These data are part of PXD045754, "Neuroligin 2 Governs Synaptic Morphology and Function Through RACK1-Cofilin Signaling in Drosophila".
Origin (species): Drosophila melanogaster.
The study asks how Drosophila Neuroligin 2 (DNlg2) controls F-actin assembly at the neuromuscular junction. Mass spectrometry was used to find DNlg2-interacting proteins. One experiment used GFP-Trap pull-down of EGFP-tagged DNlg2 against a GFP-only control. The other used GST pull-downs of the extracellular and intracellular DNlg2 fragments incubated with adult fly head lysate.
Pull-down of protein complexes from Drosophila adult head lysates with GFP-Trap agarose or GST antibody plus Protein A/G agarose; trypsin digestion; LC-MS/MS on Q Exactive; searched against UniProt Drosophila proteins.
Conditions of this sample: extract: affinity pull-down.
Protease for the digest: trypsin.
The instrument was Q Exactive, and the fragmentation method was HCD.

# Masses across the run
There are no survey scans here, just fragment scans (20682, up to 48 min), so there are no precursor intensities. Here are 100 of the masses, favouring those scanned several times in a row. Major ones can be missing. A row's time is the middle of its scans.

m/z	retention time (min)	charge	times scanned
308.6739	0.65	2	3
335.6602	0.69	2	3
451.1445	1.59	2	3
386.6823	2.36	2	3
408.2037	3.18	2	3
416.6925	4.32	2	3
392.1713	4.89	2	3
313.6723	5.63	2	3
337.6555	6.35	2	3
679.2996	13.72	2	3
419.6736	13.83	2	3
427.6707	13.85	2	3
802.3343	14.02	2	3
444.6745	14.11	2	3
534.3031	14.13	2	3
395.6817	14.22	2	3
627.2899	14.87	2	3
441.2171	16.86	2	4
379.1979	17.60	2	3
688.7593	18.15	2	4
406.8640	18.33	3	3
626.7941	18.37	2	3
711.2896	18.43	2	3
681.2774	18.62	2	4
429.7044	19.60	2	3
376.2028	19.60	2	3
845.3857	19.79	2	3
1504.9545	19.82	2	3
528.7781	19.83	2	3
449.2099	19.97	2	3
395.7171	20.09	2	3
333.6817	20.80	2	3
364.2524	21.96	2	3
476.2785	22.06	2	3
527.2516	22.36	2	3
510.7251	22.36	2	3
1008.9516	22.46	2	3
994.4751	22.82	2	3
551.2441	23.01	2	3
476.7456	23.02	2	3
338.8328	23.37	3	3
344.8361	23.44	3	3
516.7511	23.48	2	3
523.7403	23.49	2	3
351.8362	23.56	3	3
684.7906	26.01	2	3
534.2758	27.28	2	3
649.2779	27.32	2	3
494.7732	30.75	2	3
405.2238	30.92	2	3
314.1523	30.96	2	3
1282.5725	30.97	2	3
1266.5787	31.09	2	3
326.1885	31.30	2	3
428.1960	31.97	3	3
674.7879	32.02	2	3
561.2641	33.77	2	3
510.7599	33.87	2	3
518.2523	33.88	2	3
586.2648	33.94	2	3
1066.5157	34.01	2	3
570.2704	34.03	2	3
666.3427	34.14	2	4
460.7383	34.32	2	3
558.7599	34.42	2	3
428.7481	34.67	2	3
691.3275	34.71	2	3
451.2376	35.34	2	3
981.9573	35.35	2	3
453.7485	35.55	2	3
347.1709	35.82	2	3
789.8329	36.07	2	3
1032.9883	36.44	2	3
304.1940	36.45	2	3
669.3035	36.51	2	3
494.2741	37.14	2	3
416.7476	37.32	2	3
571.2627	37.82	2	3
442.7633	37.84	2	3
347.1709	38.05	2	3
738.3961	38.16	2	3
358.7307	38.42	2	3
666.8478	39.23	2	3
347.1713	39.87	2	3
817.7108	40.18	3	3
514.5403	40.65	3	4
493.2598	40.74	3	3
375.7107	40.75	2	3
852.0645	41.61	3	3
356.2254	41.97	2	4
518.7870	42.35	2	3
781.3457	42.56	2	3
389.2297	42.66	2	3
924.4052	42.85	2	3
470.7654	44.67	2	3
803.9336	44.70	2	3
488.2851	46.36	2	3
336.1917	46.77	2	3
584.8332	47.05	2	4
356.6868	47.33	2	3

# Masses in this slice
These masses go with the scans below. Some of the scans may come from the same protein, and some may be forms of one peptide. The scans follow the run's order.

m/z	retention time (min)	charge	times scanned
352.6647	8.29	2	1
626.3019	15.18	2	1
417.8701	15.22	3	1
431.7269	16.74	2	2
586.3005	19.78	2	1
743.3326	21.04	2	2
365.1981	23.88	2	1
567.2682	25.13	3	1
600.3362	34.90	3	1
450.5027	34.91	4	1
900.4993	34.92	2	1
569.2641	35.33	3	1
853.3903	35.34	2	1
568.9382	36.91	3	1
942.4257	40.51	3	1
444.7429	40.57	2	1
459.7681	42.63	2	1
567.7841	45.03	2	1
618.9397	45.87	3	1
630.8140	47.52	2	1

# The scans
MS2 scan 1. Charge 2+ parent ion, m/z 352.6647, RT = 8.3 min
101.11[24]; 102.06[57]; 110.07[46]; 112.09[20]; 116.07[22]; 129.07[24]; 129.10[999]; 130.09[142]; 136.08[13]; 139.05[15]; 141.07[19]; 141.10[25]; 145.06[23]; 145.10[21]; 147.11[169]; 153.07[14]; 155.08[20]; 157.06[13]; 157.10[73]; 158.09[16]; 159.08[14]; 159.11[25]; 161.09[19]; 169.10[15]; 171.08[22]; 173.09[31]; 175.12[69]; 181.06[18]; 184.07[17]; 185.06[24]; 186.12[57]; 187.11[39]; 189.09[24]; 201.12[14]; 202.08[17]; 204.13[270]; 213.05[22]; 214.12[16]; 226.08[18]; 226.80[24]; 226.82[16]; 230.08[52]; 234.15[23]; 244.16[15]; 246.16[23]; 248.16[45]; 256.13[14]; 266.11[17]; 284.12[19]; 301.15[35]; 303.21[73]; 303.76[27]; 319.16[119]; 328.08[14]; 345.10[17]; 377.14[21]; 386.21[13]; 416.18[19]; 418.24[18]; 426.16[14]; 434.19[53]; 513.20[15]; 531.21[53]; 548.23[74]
Suggested sequence: GVNDDGK (high, 99%)
Protein: Glutamine synthetase 2 cytoplasmic (Gs2, P20478)
Assignments:
101.11,Imm-K
129.10,a2
130.09,y1-NH3
147.11,y1
157.10,b2
186.12,y2-H2O
187.11,y2-NH3
202.08,internal ND-CO
204.13,y2
214.12,internal VN
230.08,internal ND
301.15,y3-H2O
319.16,y3
345.10,internal NDD
416.18,y4-H2O
434.19,y4
531.21,y5-NH3
548.23,y5

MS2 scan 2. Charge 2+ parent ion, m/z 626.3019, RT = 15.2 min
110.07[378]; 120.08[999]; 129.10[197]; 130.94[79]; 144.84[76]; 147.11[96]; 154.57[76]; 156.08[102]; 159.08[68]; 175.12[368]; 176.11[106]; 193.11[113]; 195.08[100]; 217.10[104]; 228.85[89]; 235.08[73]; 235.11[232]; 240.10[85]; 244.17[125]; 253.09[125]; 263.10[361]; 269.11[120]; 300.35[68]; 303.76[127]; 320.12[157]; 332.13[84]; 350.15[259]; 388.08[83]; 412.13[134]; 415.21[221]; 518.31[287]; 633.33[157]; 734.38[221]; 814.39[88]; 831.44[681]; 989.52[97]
Suggested sequence: FDGTPTDTNKR (high, 99%)
Protein: Glutamine synthetase 2 cytoplasmic (Gs2, P20478)
Assignments:
120.08,Imm-F
159.08,internal GT
175.12,y1
235.11,a2
263.10,b2
320.12,b3
518.31,y4
633.33,y5
734.38,y6
814.39,y7-NH3
831.44,y7
989.52,y9

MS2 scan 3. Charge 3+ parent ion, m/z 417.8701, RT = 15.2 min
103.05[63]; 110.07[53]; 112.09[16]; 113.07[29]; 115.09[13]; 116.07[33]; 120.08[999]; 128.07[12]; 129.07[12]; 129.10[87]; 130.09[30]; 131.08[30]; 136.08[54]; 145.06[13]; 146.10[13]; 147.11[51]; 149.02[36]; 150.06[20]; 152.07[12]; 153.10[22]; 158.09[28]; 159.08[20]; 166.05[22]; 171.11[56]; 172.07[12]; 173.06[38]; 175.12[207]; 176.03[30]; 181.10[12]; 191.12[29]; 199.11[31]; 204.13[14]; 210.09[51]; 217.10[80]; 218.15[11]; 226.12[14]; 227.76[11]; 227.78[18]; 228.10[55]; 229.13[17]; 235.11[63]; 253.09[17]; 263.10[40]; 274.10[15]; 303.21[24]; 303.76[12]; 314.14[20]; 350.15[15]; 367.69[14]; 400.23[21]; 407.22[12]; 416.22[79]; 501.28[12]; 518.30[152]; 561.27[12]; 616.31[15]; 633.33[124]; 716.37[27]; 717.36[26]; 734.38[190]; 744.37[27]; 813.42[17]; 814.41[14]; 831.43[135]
Same neutral mass as scan 2, in a different charge state and at about the same time. The peaks in common include scan 2's b2, y1, y4, y5, y6 and y7.
Suggested sequence: FDGTPTDTNKR (high, 99%)
Protein: Glutamine synthetase 2 cytoplasmic (Gs2, P20478)
Assignments:
112.09,Imm-R-NH3
120.08,Imm-F
131.08,internal GT-CO
145.06,internal DG-CO
158.09,y1-NH3
159.08,internal GT
171.11,internal TP-CO
173.06,internal DG
175.12,y1
181.10,internal TP-H2O
199.11,internal TP
235.11,a2
263.10,b2
274.10,internal DGT
303.21,y2
314.14,internal PTD
367.69,y6^2+
400.23,y3-NH3
407.22,y7-H2O^2+
416.22,y7^2+
501.28,y4-NH3
518.30,y4
616.31,y5-NH3
633.33,y5
716.37,y6-H2O
717.36,y6-NH3
734.38,y6
813.42,y7-H2O
814.41,y7-NH3
831.43,y7

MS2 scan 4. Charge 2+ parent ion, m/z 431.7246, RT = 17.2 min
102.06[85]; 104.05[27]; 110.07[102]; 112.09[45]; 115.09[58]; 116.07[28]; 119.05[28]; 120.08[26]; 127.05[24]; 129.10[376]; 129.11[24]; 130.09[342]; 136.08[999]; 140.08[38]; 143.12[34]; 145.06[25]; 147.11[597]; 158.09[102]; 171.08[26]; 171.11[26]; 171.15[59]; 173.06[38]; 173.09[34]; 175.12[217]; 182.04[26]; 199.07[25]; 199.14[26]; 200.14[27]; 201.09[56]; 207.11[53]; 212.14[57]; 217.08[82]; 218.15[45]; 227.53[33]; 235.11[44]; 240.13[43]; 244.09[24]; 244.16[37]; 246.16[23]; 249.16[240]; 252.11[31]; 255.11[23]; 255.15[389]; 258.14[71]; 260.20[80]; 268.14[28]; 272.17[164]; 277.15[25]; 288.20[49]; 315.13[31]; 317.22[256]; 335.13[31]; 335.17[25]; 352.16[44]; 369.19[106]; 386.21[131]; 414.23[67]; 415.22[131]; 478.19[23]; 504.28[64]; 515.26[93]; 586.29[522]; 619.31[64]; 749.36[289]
Suggested sequence: IYAENPR (high, 99%)
Protein: GM14617p (Mccc1, Q9V9T5)
Assignments:
102.06,Imm-E
112.09,Imm-R-NH3
129.11,Imm-R
136.08,Imm-Y
158.09,y1-NH3
173.09,internal AE-CO
175.12,y1
201.09,internal AE
207.11,internal YA-CO
235.11,internal YA
244.09,internal EN
249.16,a2
255.15,y2-NH3
272.17,y2
277.15,b2
315.13,internal AEN
369.19,y3-NH3
386.21,y3
478.19,internal YAEN
515.26,y4
586.29,y5
749.36,y6

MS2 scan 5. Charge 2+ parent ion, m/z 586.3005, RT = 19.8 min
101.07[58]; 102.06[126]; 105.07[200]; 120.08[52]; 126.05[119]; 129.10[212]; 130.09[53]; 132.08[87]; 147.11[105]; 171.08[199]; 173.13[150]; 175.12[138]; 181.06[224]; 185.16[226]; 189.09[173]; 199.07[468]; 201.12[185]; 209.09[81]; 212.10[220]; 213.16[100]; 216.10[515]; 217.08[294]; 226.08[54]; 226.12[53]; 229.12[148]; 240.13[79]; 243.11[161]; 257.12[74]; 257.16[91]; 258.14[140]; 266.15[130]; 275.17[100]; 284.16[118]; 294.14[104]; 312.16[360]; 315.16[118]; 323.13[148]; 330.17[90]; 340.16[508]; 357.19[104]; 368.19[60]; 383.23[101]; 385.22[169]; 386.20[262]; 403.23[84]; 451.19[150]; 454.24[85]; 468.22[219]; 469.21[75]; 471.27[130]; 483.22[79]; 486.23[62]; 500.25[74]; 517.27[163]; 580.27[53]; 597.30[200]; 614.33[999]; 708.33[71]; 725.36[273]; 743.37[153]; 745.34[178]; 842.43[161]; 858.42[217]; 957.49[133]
Suggested sequence: ESIVEPNQQK (high, 99%)
Protein: NADH dehydrogenase [ubiquinone] 1 beta subcomplex subunit 10 (ND-PDSW, Q9VQR2)
Assignments:
101.07,Imm-Q
102.06,a1
129.10,y1-H2O
130.09,y1-NH3
147.11,y1
189.09,a2
199.07,b2-H2O
217.08,b2
257.16,y2-H2O
258.14,y2-NH3
275.17,y2
312.16,b3-H2O
330.17,b3
340.16,internal PNQ
385.22,y3-H2O
386.20,y3-NH3
403.23,y3
468.22,internal PNQQ
500.25,y4-NH3
517.27,y4
597.30,y5-NH3
614.33,y5
725.36,y6-H2O
743.37,y6
842.43,y7

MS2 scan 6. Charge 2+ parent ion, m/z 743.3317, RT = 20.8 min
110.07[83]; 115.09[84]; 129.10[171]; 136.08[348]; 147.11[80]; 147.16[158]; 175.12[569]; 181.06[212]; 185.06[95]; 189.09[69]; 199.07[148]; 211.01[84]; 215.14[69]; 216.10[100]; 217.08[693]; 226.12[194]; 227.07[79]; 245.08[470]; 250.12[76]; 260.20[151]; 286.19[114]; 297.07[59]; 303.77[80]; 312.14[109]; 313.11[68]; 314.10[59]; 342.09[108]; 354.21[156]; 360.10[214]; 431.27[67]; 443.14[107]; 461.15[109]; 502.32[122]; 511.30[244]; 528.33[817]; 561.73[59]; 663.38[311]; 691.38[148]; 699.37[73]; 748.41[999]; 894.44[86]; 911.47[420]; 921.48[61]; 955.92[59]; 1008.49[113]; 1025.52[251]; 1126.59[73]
Suggested sequence: DEDTNYGYPQKR (high, 99%)
Protein: Small ribosomal subunit protein RACK1 (Rack1, O18640)
Assignments:
136.08,Imm-Y
175.12,y1
216.10,internal TN
217.08,a2
226.12,internal PQ
227.07,b2-H2O
245.08,b2
286.19,y2-NH3
342.09,b3-H2O
354.21,internal PQK
360.10,b3
431.27,y3
443.14,b4-H2O
461.15,b4
511.30,y4-NH3
528.33,y4
691.38,y5
748.41,y6
894.44,y7-NH3
911.47,y7
1008.49,y8-NH3
1025.52,y8

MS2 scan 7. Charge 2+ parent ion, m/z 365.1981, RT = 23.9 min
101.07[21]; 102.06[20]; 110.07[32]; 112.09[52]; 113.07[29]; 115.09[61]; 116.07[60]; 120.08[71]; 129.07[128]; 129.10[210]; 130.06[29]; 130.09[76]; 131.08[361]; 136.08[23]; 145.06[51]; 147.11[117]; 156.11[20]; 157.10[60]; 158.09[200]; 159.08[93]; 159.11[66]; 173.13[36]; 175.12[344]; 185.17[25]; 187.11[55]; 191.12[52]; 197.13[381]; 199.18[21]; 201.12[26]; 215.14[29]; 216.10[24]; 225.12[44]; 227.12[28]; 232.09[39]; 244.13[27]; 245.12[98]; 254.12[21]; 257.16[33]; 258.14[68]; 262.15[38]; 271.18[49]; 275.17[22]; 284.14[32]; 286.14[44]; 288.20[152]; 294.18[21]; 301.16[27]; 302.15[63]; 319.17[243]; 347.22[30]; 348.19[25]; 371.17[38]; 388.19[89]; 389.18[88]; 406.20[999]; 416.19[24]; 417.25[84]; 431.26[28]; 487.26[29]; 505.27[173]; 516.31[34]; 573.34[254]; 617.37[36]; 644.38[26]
Suggested sequence: (-17.03)-QIVSGSR (high, 99%)
Protein: Small ribosomal subunit protein RACK1 (Rack1, O18640)
Assignments:
101.07,Imm-Q
112.09,Imm-R-NH3
145.06,internal SG
158.09,y1-NH3
159.11,internal VS-CO
175.12,y1
187.11,internal VS
197.13,a2
225.12,b2
232.09,internal SGS
244.13,internal VSG
245.12,y2-NH3
262.15,y2
301.16,y3-H2O
302.15,y3-NH3
319.17,y3
388.19,y4-H2O
389.18,y4-NH3
406.20,y4
487.26,y5-H2O
505.27,y5

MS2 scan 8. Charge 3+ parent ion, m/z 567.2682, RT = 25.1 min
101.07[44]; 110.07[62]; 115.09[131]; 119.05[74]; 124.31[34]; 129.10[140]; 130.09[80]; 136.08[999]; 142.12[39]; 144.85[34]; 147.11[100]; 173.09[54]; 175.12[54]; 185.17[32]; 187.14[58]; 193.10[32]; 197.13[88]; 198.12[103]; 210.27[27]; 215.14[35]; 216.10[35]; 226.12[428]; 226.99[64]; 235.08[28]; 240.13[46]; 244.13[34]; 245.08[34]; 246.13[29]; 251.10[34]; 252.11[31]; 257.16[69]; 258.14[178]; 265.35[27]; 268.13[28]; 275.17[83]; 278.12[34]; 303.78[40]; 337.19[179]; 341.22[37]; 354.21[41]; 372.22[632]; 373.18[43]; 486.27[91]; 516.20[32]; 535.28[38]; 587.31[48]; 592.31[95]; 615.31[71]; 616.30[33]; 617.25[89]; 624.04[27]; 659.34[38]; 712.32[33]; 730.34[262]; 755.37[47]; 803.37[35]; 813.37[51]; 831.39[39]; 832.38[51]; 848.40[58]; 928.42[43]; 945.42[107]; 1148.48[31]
Suggested sequence: LTRDEDTNYGYPQK (high, 99%)
Protein: Small ribosomal subunit protein RACK1 (Rack1, O18640)
Assignments:
101.07,Imm-Q
129.10,y1-H2O
130.09,y1-NH3
136.08,Imm-Y
147.11,y1
187.14,a2
197.13,b2-H2O
198.12,internal PQ-CO
215.14,b2
216.10,internal TN
226.12,internal PQ
245.08,internal DE
257.16,y2-H2O
258.14,y2-NH3
275.17,y2
354.21,b3-NH3
372.22,y3
373.18,internal TRD
486.27,b4
587.31,a5
592.31,y5
615.31,b5
712.32,b6-H2O
730.34,b6
755.37,y6
813.37,b7-H2O
831.39,b7
928.42,b8-NH3
945.42,b8
1148.48,b10-NH3

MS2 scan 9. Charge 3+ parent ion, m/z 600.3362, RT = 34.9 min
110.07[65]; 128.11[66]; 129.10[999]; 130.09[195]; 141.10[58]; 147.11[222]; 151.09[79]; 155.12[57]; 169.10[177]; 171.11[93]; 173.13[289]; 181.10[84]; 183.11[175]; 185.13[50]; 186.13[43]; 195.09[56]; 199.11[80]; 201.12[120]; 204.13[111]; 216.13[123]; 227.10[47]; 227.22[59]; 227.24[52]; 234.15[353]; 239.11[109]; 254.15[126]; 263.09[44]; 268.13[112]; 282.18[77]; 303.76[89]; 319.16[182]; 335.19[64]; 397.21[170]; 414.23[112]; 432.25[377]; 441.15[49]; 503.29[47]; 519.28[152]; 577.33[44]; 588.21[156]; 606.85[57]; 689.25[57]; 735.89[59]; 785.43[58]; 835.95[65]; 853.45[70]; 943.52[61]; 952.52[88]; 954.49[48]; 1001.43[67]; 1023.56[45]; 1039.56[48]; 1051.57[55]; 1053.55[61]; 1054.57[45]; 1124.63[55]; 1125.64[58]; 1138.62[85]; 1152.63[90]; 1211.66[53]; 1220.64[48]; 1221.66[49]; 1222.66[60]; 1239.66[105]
Suggested sequence: KTVEELRPEVVSPTSK (high, 99%)
Protein: Small ribosomal subunit protein RACK1 (Rack1, O18640)
Assignments:
129.10,y1-H2O
130.09,y1-NH3
147.11,y1
216.13,y2-H2O
234.15,y2
335.19,y3
414.23,y4-H2O
432.25,y4
519.28,y5
606.85,y11^2+
735.89,y13^2+
785.43,y14^2+
835.95,y15^2+
943.52,y9

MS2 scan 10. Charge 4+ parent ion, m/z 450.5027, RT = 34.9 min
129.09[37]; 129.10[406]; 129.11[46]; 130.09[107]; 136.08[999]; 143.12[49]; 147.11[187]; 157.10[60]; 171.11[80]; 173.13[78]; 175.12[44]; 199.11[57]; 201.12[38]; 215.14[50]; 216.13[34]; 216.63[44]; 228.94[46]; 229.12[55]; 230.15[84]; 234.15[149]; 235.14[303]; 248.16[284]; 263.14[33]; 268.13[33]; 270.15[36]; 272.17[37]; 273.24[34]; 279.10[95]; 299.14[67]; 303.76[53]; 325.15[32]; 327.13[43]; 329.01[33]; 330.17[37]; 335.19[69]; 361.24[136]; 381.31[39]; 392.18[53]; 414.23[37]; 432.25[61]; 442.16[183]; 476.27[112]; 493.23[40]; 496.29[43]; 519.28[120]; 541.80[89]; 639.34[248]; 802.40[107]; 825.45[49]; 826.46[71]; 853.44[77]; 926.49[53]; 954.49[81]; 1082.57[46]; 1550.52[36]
Same neutral mass as scan 9, at another charge and at about the same time. Shared peaks include scan 9's y1, y2, y3, y4 and y5.
Suggested sequence: KTVEELRPEVVSPTSK (fairly high, 90%)
Protein: Small ribosomal subunit protein RACK1 (Rack1, O18640)
Assignments:
129.10,y1-H2O
129.11,Imm-R
130.09,y1-NH3
147.11,y1
216.13,y2-H2O
216.63,y4^2+
230.15,b2
234.15,y2
335.19,y3
414.23,y4-H2O
432.25,y4
519.28,y5
541.80,b9^2+
926.49,y9-NH3
Apparently also in the isolation window: VYYDLTK, charge 2, m/z 451.24; its peaks: y2 248.16, b2 263.14, y3 361.24, y4 476.27, y5 639.34, y6 802.40

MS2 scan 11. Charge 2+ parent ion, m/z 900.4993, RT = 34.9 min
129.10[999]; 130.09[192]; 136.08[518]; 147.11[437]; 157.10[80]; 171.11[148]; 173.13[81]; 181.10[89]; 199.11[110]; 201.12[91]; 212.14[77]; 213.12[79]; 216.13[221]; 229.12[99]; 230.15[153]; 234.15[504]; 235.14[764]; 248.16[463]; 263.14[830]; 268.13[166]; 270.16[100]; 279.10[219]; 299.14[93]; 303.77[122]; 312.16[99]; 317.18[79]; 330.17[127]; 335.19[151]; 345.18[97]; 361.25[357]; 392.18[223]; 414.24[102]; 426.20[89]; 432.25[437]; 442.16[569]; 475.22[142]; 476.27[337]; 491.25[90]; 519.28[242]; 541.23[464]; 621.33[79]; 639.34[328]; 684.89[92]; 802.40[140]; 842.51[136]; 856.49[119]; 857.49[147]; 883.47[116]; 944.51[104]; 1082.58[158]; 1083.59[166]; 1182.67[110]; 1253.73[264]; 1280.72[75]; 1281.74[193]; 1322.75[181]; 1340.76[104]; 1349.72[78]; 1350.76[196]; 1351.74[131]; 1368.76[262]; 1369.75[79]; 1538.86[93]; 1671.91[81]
Suggested sequence: KTVEELRPEVVSPTSK as its M+1 isotope (high, 99%)
Protein: Small ribosomal subunit protein RACK1 (Rack1, O18640)
Assignments:
129.10,y1-H2O
130.09,y1-NH3
147.11,y1
212.14,b2-H2O
213.12,b2-NH3
216.13,y2-H2O
230.15,b2
234.15,y2
312.16,internal TVE-H2O
317.18,y3-H2O
330.17,internal TVE
335.19,y3
414.24,y4-H2O
432.25,y4
519.28,y5
856.49,b7
857.49,b7 isotope
1082.58,b9
1083.59,b9 isotope
1280.72,b11

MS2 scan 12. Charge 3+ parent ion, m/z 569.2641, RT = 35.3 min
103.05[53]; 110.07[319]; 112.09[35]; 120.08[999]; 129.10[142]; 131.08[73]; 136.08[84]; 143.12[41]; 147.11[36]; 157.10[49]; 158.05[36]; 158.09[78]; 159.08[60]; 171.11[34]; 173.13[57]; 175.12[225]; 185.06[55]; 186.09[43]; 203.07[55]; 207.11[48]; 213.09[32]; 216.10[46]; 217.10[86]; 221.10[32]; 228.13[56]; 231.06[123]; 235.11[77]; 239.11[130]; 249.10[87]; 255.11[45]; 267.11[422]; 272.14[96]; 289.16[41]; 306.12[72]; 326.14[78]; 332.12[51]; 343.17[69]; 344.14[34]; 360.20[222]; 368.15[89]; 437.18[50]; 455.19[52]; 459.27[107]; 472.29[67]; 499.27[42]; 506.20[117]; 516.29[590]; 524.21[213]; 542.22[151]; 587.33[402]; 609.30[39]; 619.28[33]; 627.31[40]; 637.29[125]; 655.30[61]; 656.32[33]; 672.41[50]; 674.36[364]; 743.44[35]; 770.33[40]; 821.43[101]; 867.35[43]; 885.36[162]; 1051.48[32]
Suggested sequence: HETSSIN(+0.98)DFSAGVANR (high, 99%)
Protein: Glutamine synthetase 2 cytoplasmic (Gs2, P20478)
Assignments:
110.07,Imm-H
112.09,Imm-R-NH3
120.08,Imm-F
129.10,internal GV-CO
131.08,internal SA-CO
143.12,internal VA-CO
157.10,internal GV
158.09,y1-NH3
159.08,internal SA
171.11,internal VA
175.12,y1
186.09,internal AN
203.07,internal N(+0.98)D-CO
207.11,internal FS-CO
216.10,internal SAG
217.10,internal FS-H2O
228.13,internal AGV
231.06,internal N(+0.98)D
235.11,internal FS
239.11,a2
249.10,b2-H2O
267.11,b2
272.14,y2-NH3
289.16,y2
343.17,y3-NH3
344.14,internal IN(+0.98)D
360.20,y3
368.15,b3
437.18,b4-H2O
455.19,b4
459.27,y4
499.27,y5-NH3
516.29,y5
524.21,b5-H2O
542.22,b5
587.33,y6
627.31,a6
637.29,b6-H2O
655.30,b6
674.36,y7
770.33,b7
821.43,y8
867.35,b8-H2O
885.36,b8
1051.48,y10

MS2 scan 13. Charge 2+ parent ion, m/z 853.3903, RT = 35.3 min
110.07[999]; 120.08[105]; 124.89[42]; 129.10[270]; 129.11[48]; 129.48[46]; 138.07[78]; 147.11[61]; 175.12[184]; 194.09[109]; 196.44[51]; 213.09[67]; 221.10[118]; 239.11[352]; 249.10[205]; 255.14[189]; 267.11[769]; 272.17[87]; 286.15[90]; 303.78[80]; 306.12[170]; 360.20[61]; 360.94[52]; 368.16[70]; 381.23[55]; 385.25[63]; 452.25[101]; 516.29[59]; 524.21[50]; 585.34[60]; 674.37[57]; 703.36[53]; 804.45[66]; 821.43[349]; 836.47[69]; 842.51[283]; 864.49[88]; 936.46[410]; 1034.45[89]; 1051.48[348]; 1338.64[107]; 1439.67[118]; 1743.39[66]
The same neutral mass as scan 12, in a different charge state and at about the same time. Shared peaks include that scan's b2, b3, y1, y3, y5, y7, y8 and y10.
Suggested sequence: HETSSIN(+0.98)DFSAGVANR (high, 99%)
Protein: Glutamine synthetase 2 cytoplasmic (Gs2, P20478)
Assignments:
110.07,Imm-H
120.08,Imm-F
175.12,y1
239.11,a2
249.10,b2-H2O
267.11,b2
360.20,y3
368.16,b3
516.29,y5
524.21,b5-H2O
674.37,y7
821.43,y8
936.46,y9
1034.45,y10-NH3
1051.48,y10
1338.64,y13
1439.67,y14

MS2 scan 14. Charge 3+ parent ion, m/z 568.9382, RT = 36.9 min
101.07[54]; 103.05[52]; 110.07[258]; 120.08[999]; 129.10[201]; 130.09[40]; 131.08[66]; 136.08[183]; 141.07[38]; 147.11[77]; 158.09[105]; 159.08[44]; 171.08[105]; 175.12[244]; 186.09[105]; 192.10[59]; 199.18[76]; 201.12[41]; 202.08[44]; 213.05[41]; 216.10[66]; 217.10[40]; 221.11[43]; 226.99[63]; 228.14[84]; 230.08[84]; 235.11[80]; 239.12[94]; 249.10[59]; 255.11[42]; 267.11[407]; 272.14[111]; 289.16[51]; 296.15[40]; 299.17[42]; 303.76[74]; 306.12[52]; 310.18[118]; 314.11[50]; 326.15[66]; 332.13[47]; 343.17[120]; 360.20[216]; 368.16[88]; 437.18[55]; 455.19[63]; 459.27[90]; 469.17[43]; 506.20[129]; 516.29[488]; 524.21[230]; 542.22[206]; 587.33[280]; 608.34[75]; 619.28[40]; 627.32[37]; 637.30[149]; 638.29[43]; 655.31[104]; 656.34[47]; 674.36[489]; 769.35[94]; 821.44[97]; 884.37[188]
Relative to scan 13, the neutral mass is about 0.97 Da lighter. Shared peaks include that scan's b2, b3, y1, y3, y5, y7 and y8.
Suggested sequence: HETSSINDFSAGVANR (high, 99%)
Protein: Glutamine synthetase 2 cytoplasmic (Gs2, P20478)
Assignments:
110.07,Imm-H
120.08,Imm-F
131.08,internal SA-CO
141.07,internal SA-H2O
158.09,y1-NH3
159.08,internal SA
175.12,y1
186.09,internal AN
201.12,internal SI
202.08,internal ND-CO
216.10,internal SAG
217.10,internal FS-H2O
228.14,internal IN
230.08,internal ND
235.11,internal FS
239.12,a2
249.10,b2-H2O
267.11,b2
272.14,y2-NH3
289.16,y2
299.17,internal AGVA
343.17,y3-NH3
360.20,y3
368.16,b3
437.18,b4-H2O
455.19,b4
459.27,y4
516.29,y5
524.21,b5-H2O
542.22,b5
587.33,y6
637.30,b6-H2O
655.31,b6
674.36,y7
769.35,b7
821.44,y8
884.37,b8

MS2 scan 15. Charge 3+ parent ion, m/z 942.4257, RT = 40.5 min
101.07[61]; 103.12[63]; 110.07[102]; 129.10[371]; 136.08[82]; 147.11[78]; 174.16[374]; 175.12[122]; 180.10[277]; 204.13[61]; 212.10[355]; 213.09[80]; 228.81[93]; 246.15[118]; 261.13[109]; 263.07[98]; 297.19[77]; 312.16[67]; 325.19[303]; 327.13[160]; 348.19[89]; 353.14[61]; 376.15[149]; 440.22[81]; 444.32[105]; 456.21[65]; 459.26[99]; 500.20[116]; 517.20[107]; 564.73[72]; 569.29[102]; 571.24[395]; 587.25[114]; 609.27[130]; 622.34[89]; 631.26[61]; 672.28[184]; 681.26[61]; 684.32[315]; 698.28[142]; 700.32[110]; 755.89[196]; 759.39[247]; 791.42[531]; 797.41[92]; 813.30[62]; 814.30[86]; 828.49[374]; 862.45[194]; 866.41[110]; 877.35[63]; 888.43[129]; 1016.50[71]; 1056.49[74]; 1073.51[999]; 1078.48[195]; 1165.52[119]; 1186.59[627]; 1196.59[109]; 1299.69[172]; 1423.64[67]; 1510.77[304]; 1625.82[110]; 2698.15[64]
Suggested sequence: N(+0.98)NHHGHNGYLNTVTVSPDGSLC(+57.02)TSGGK as its M+1 isotope (low, 45%); else NN(+0.98)HHGHNGYLNTVTVSPDGSLC(+57.02)TSGGK as its M+1 isotope (very low, 35%); else anything else (very low, 20%)
Protein: Small ribosomal subunit protein RACK1 (Rack1, O18640)
Assignments (top candidate):
110.07,Imm-H
129.10,y1-H2O
136.08,Imm-Y
147.11,y1
204.13,y2
348.19,y4
564.73,b10-NH3^2+
609.27,y6
672.28,b12-NH3^2+
681.26,b6-NH3
698.28,b6
866.41,y9
888.43,y18-NH3^2+
1078.48,y11
1165.52,y12

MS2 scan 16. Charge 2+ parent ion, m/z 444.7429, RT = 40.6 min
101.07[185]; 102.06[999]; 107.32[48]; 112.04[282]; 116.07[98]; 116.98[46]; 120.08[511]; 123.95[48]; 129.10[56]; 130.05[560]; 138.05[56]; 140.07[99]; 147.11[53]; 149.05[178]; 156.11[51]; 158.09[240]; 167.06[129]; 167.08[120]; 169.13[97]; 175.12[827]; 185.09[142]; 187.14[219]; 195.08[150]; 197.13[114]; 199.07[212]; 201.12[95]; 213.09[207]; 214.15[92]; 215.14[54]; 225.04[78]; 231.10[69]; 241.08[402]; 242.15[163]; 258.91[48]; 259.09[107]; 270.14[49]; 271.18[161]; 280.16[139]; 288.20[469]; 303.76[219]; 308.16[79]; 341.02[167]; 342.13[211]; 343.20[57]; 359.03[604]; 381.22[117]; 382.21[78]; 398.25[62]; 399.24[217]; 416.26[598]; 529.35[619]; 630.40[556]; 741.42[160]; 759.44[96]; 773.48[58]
Suggested sequence: (+42.01)-SETLQLR (high, 99%)
Protein: Small ribosomal subunit protein RACK1 (Rack1, O18640)
Assignments:
101.07,Imm-Q
102.06,a1
130.05,b1
158.09,y1-NH3
175.12,y1
187.14,internal TL-CO
197.13,internal TL-H2O
214.15,internal LQ-CO
215.14,internal TL
231.10,a2
241.08,b2-H2O
242.15,internal LQ
259.09,b2
271.18,y2-NH3
288.20,y2
342.13,b3-H2O
343.20,internal TLQ
398.25,y3-H2O
399.24,y3-NH3
416.26,y3
529.35,y4
630.40,y5
741.42,y6-H2O
759.44,y6

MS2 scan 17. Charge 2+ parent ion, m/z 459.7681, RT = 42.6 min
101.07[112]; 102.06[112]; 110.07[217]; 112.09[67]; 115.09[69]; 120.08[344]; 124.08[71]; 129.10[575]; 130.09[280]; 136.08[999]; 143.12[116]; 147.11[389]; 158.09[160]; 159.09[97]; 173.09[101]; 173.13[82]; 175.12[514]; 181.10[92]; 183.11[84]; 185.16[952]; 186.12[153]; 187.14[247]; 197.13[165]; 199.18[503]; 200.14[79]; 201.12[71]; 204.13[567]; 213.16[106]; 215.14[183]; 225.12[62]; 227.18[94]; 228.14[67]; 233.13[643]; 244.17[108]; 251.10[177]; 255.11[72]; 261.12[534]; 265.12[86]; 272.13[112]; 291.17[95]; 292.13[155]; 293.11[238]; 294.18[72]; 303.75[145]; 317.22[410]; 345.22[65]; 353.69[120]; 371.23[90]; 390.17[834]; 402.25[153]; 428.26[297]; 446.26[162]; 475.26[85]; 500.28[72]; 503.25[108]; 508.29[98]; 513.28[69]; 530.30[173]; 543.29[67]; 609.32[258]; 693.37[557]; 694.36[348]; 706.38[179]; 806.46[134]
Suggested sequence: VLPYEIGK (high, 99%)
Protein: poly(A)-specific ribonuclease (twin, Q8IMX1)
Assignments:
102.06,Imm-E
129.10,y1-H2O
130.09,y1-NH3
136.08,Imm-Y
147.11,y1
185.16,a2
186.12,y2-H2O
204.13,y2
213.16,b2
317.22,y3
353.69,y6^2+
390.17,internal PYE
446.26,y4
503.25,internal LPYE
609.32,y5
706.38,y6

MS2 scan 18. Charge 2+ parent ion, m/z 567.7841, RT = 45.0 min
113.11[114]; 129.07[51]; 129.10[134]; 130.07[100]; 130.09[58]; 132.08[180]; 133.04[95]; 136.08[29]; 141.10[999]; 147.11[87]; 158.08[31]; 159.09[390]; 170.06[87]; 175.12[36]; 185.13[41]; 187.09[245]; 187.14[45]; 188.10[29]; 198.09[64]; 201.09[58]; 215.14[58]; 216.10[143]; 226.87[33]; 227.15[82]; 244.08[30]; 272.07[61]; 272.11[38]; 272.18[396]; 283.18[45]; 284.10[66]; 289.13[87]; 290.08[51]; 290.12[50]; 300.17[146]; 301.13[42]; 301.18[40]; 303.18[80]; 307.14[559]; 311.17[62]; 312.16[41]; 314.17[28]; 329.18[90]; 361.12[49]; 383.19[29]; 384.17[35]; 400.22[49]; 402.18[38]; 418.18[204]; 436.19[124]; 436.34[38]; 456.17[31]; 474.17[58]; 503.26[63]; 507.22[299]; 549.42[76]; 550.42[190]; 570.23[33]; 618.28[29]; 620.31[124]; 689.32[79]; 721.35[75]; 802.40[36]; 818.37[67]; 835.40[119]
Suggested sequence: LWNTLAEC(+57.02)K (high, 99%)
Protein: Small ribosomal subunit protein RACK1 (Rack1, O18640)
Assignments:
129.10,y1-H2O
130.09,y1-NH3
133.04,Imm-C(cam)
147.11,y1
159.09,Imm-W
272.18,a2
289.13,y2-H2O
290.12,y2-NH3
300.17,b2
307.14,y2
311.17,internal NTL-H2O
314.17,internal LAE
329.18,internal NTL
361.12,internal AEC(+57.02)
384.17,internal WNT-H2O
400.22,internal NTLA
402.18,internal WNT
418.18,y3-H2O
436.19,y3
507.22,y4
620.31,y5
721.35,y6
818.37,y7-NH3
835.40,y7

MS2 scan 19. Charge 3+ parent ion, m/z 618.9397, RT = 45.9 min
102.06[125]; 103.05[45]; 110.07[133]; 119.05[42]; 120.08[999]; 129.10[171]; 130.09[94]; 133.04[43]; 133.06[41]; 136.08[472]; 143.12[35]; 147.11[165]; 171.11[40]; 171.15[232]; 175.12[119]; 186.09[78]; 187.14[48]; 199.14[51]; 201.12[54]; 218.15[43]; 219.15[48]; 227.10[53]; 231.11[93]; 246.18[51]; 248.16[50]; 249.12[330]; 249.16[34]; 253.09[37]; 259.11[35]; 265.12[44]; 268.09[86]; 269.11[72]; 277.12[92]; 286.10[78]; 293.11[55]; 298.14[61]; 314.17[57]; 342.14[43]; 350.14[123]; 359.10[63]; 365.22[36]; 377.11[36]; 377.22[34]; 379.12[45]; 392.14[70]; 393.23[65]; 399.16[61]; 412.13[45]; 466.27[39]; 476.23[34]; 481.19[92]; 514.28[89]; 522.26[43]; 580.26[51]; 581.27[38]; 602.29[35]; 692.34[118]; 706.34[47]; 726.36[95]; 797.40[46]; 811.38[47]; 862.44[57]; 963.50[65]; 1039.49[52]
Suggested sequence: FEDC(+57.02)TLYEAPDHMVK (high, 99%)
Protein: NADH dehydrogenase [ubiquinone] 1 beta subcomplex subunit 10 (ND-PDSW, Q9VQR2)
Assignments:
102.06,Imm-E
110.07,Imm-H
120.08,Imm-F
129.10,y1-H2O
130.09,y1-NH3
133.04,Imm-C(cam)
136.08,Imm-Y
147.11,y1
231.11,internal MV
246.18,y2
249.12,a2
253.09,internal DH
259.11,b2-H2O
265.12,internal YE-CO
269.11,internal HM
277.12,b2
293.11,internal YE
298.14,internal EAP
350.14,internal PDH
359.10,internal DC(+57.02)T-H2O
377.11,internal DC(+57.02)T
377.22,y3
392.14,b3
481.19,internal PDHM
514.28,y4
580.26,internal PDHMV
726.36,y6
797.40,y7
Apparently also in the isolation window: VVDLTEDTFAK, charge 2, m/z 619.32; its peaks: b2 199.14, y2 218.15, b3 314.17, y3 365.22, y4 466.27, y7 811.38, y9 1039.49

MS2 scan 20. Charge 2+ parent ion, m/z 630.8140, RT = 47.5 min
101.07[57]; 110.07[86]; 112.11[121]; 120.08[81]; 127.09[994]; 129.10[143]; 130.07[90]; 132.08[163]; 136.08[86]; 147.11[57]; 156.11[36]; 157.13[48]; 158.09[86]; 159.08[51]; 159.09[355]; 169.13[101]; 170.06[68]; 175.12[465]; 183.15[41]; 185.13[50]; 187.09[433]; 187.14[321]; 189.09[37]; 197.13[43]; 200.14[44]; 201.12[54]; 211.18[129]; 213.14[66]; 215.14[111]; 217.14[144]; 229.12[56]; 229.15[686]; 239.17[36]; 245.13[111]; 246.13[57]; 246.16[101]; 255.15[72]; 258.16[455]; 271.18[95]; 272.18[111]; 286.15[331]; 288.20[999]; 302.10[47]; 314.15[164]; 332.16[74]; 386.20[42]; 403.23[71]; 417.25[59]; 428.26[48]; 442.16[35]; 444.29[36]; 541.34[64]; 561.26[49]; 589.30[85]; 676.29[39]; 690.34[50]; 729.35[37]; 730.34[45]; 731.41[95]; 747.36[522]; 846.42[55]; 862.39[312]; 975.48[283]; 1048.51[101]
Suggested sequence: VWIDGTGEDLR (high, 99%)
Protein: Glutamine synthetase 2 cytoplasmic (Gs2, P20478)
Assignments:
158.09,y1-NH3
159.08,internal GT
159.09,Imm-W
175.12,y1
201.12,internal ID-CO
229.12,internal ID
258.16,a2
271.18,y2-NH3
286.15,b2
288.20,y2
302.10,internal GED
386.20,y3-NH3
403.23,y3
589.30,y5
690.34,y6
729.35,b7
730.34,y7-NH3
747.36,y7
862.39,y8
975.48,y9

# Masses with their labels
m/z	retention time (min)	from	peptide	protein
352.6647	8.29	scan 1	GVNDDGK	Gs2
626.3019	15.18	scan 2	FDGTPTDTNKR	Gs2
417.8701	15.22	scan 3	FDGTPTDTNKR	Gs2
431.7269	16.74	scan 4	IYAENPR	Mccc1
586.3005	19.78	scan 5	ESIVEPNQQK	ND-PDSW
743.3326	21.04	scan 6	DEDTNYGYPQKR	Rack1
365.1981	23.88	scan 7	(-17.03)-QIVSGSR	Rack1
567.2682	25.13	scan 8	LTRDEDTNYGYPQK	Rack1
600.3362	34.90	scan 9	KTVEELRPEVVSPTSK	Rack1
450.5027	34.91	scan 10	KTVEELRPEVVSPTSK	Rack1
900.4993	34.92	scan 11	KTVEELRPEVVSPTSK as its M+1 isotope	Rack1
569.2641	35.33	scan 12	HETSSIN(+0.98)DFSAGVANR	Gs2
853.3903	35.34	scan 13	HETSSIN(+0.98)DFSAGVANR	Gs2
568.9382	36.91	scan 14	HETSSINDFSAGVANR	Gs2
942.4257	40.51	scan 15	N(+0.98)NHHGHNGYLNTVTVSPDGSLC(+57.02)TSGGK as its M+1 isotope (uncertain)	Rack1
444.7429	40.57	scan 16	(+42.01)-SETLQLR	Rack1
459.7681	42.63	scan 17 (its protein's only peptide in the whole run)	VLPYEIGK	twin (rests on one peptide)
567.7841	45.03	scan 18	LWNTLAEC(+57.02)K	Rack1
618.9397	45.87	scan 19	FEDC(+57.02)TLYEAPDHMVK	ND-PDSW
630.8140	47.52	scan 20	VWIDGTGEDLR	Gs2

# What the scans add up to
- Scans 1, 2, 3, 12, 13, 14 and 20: 4 peptides of Glutamine synthetase 2 cytoplasmic (Gs2, P20478). These scans cover residues 37-47, 110-120, 310-325 and 334-340 of its 369 residues.
- Scans 5 and 19: 2 peptides of NADH dehydrogenase [ubiquinone] 1 beta subcomplex subunit 10 (ND-PDSW, Q9VQR2). These scans cover residues 28-37 and 87-101 of its 159 residues.
- Scans 6, 7, 8, 9, 10, 11, 15, 16 and 18: 7 peptides of Small ribosomal subunit protein RACK1 (Rack1, O18640). These scans cover residues 2-8, 45-59, 120-126, 132-140, 187-213 and 266-281 of its 318 residues.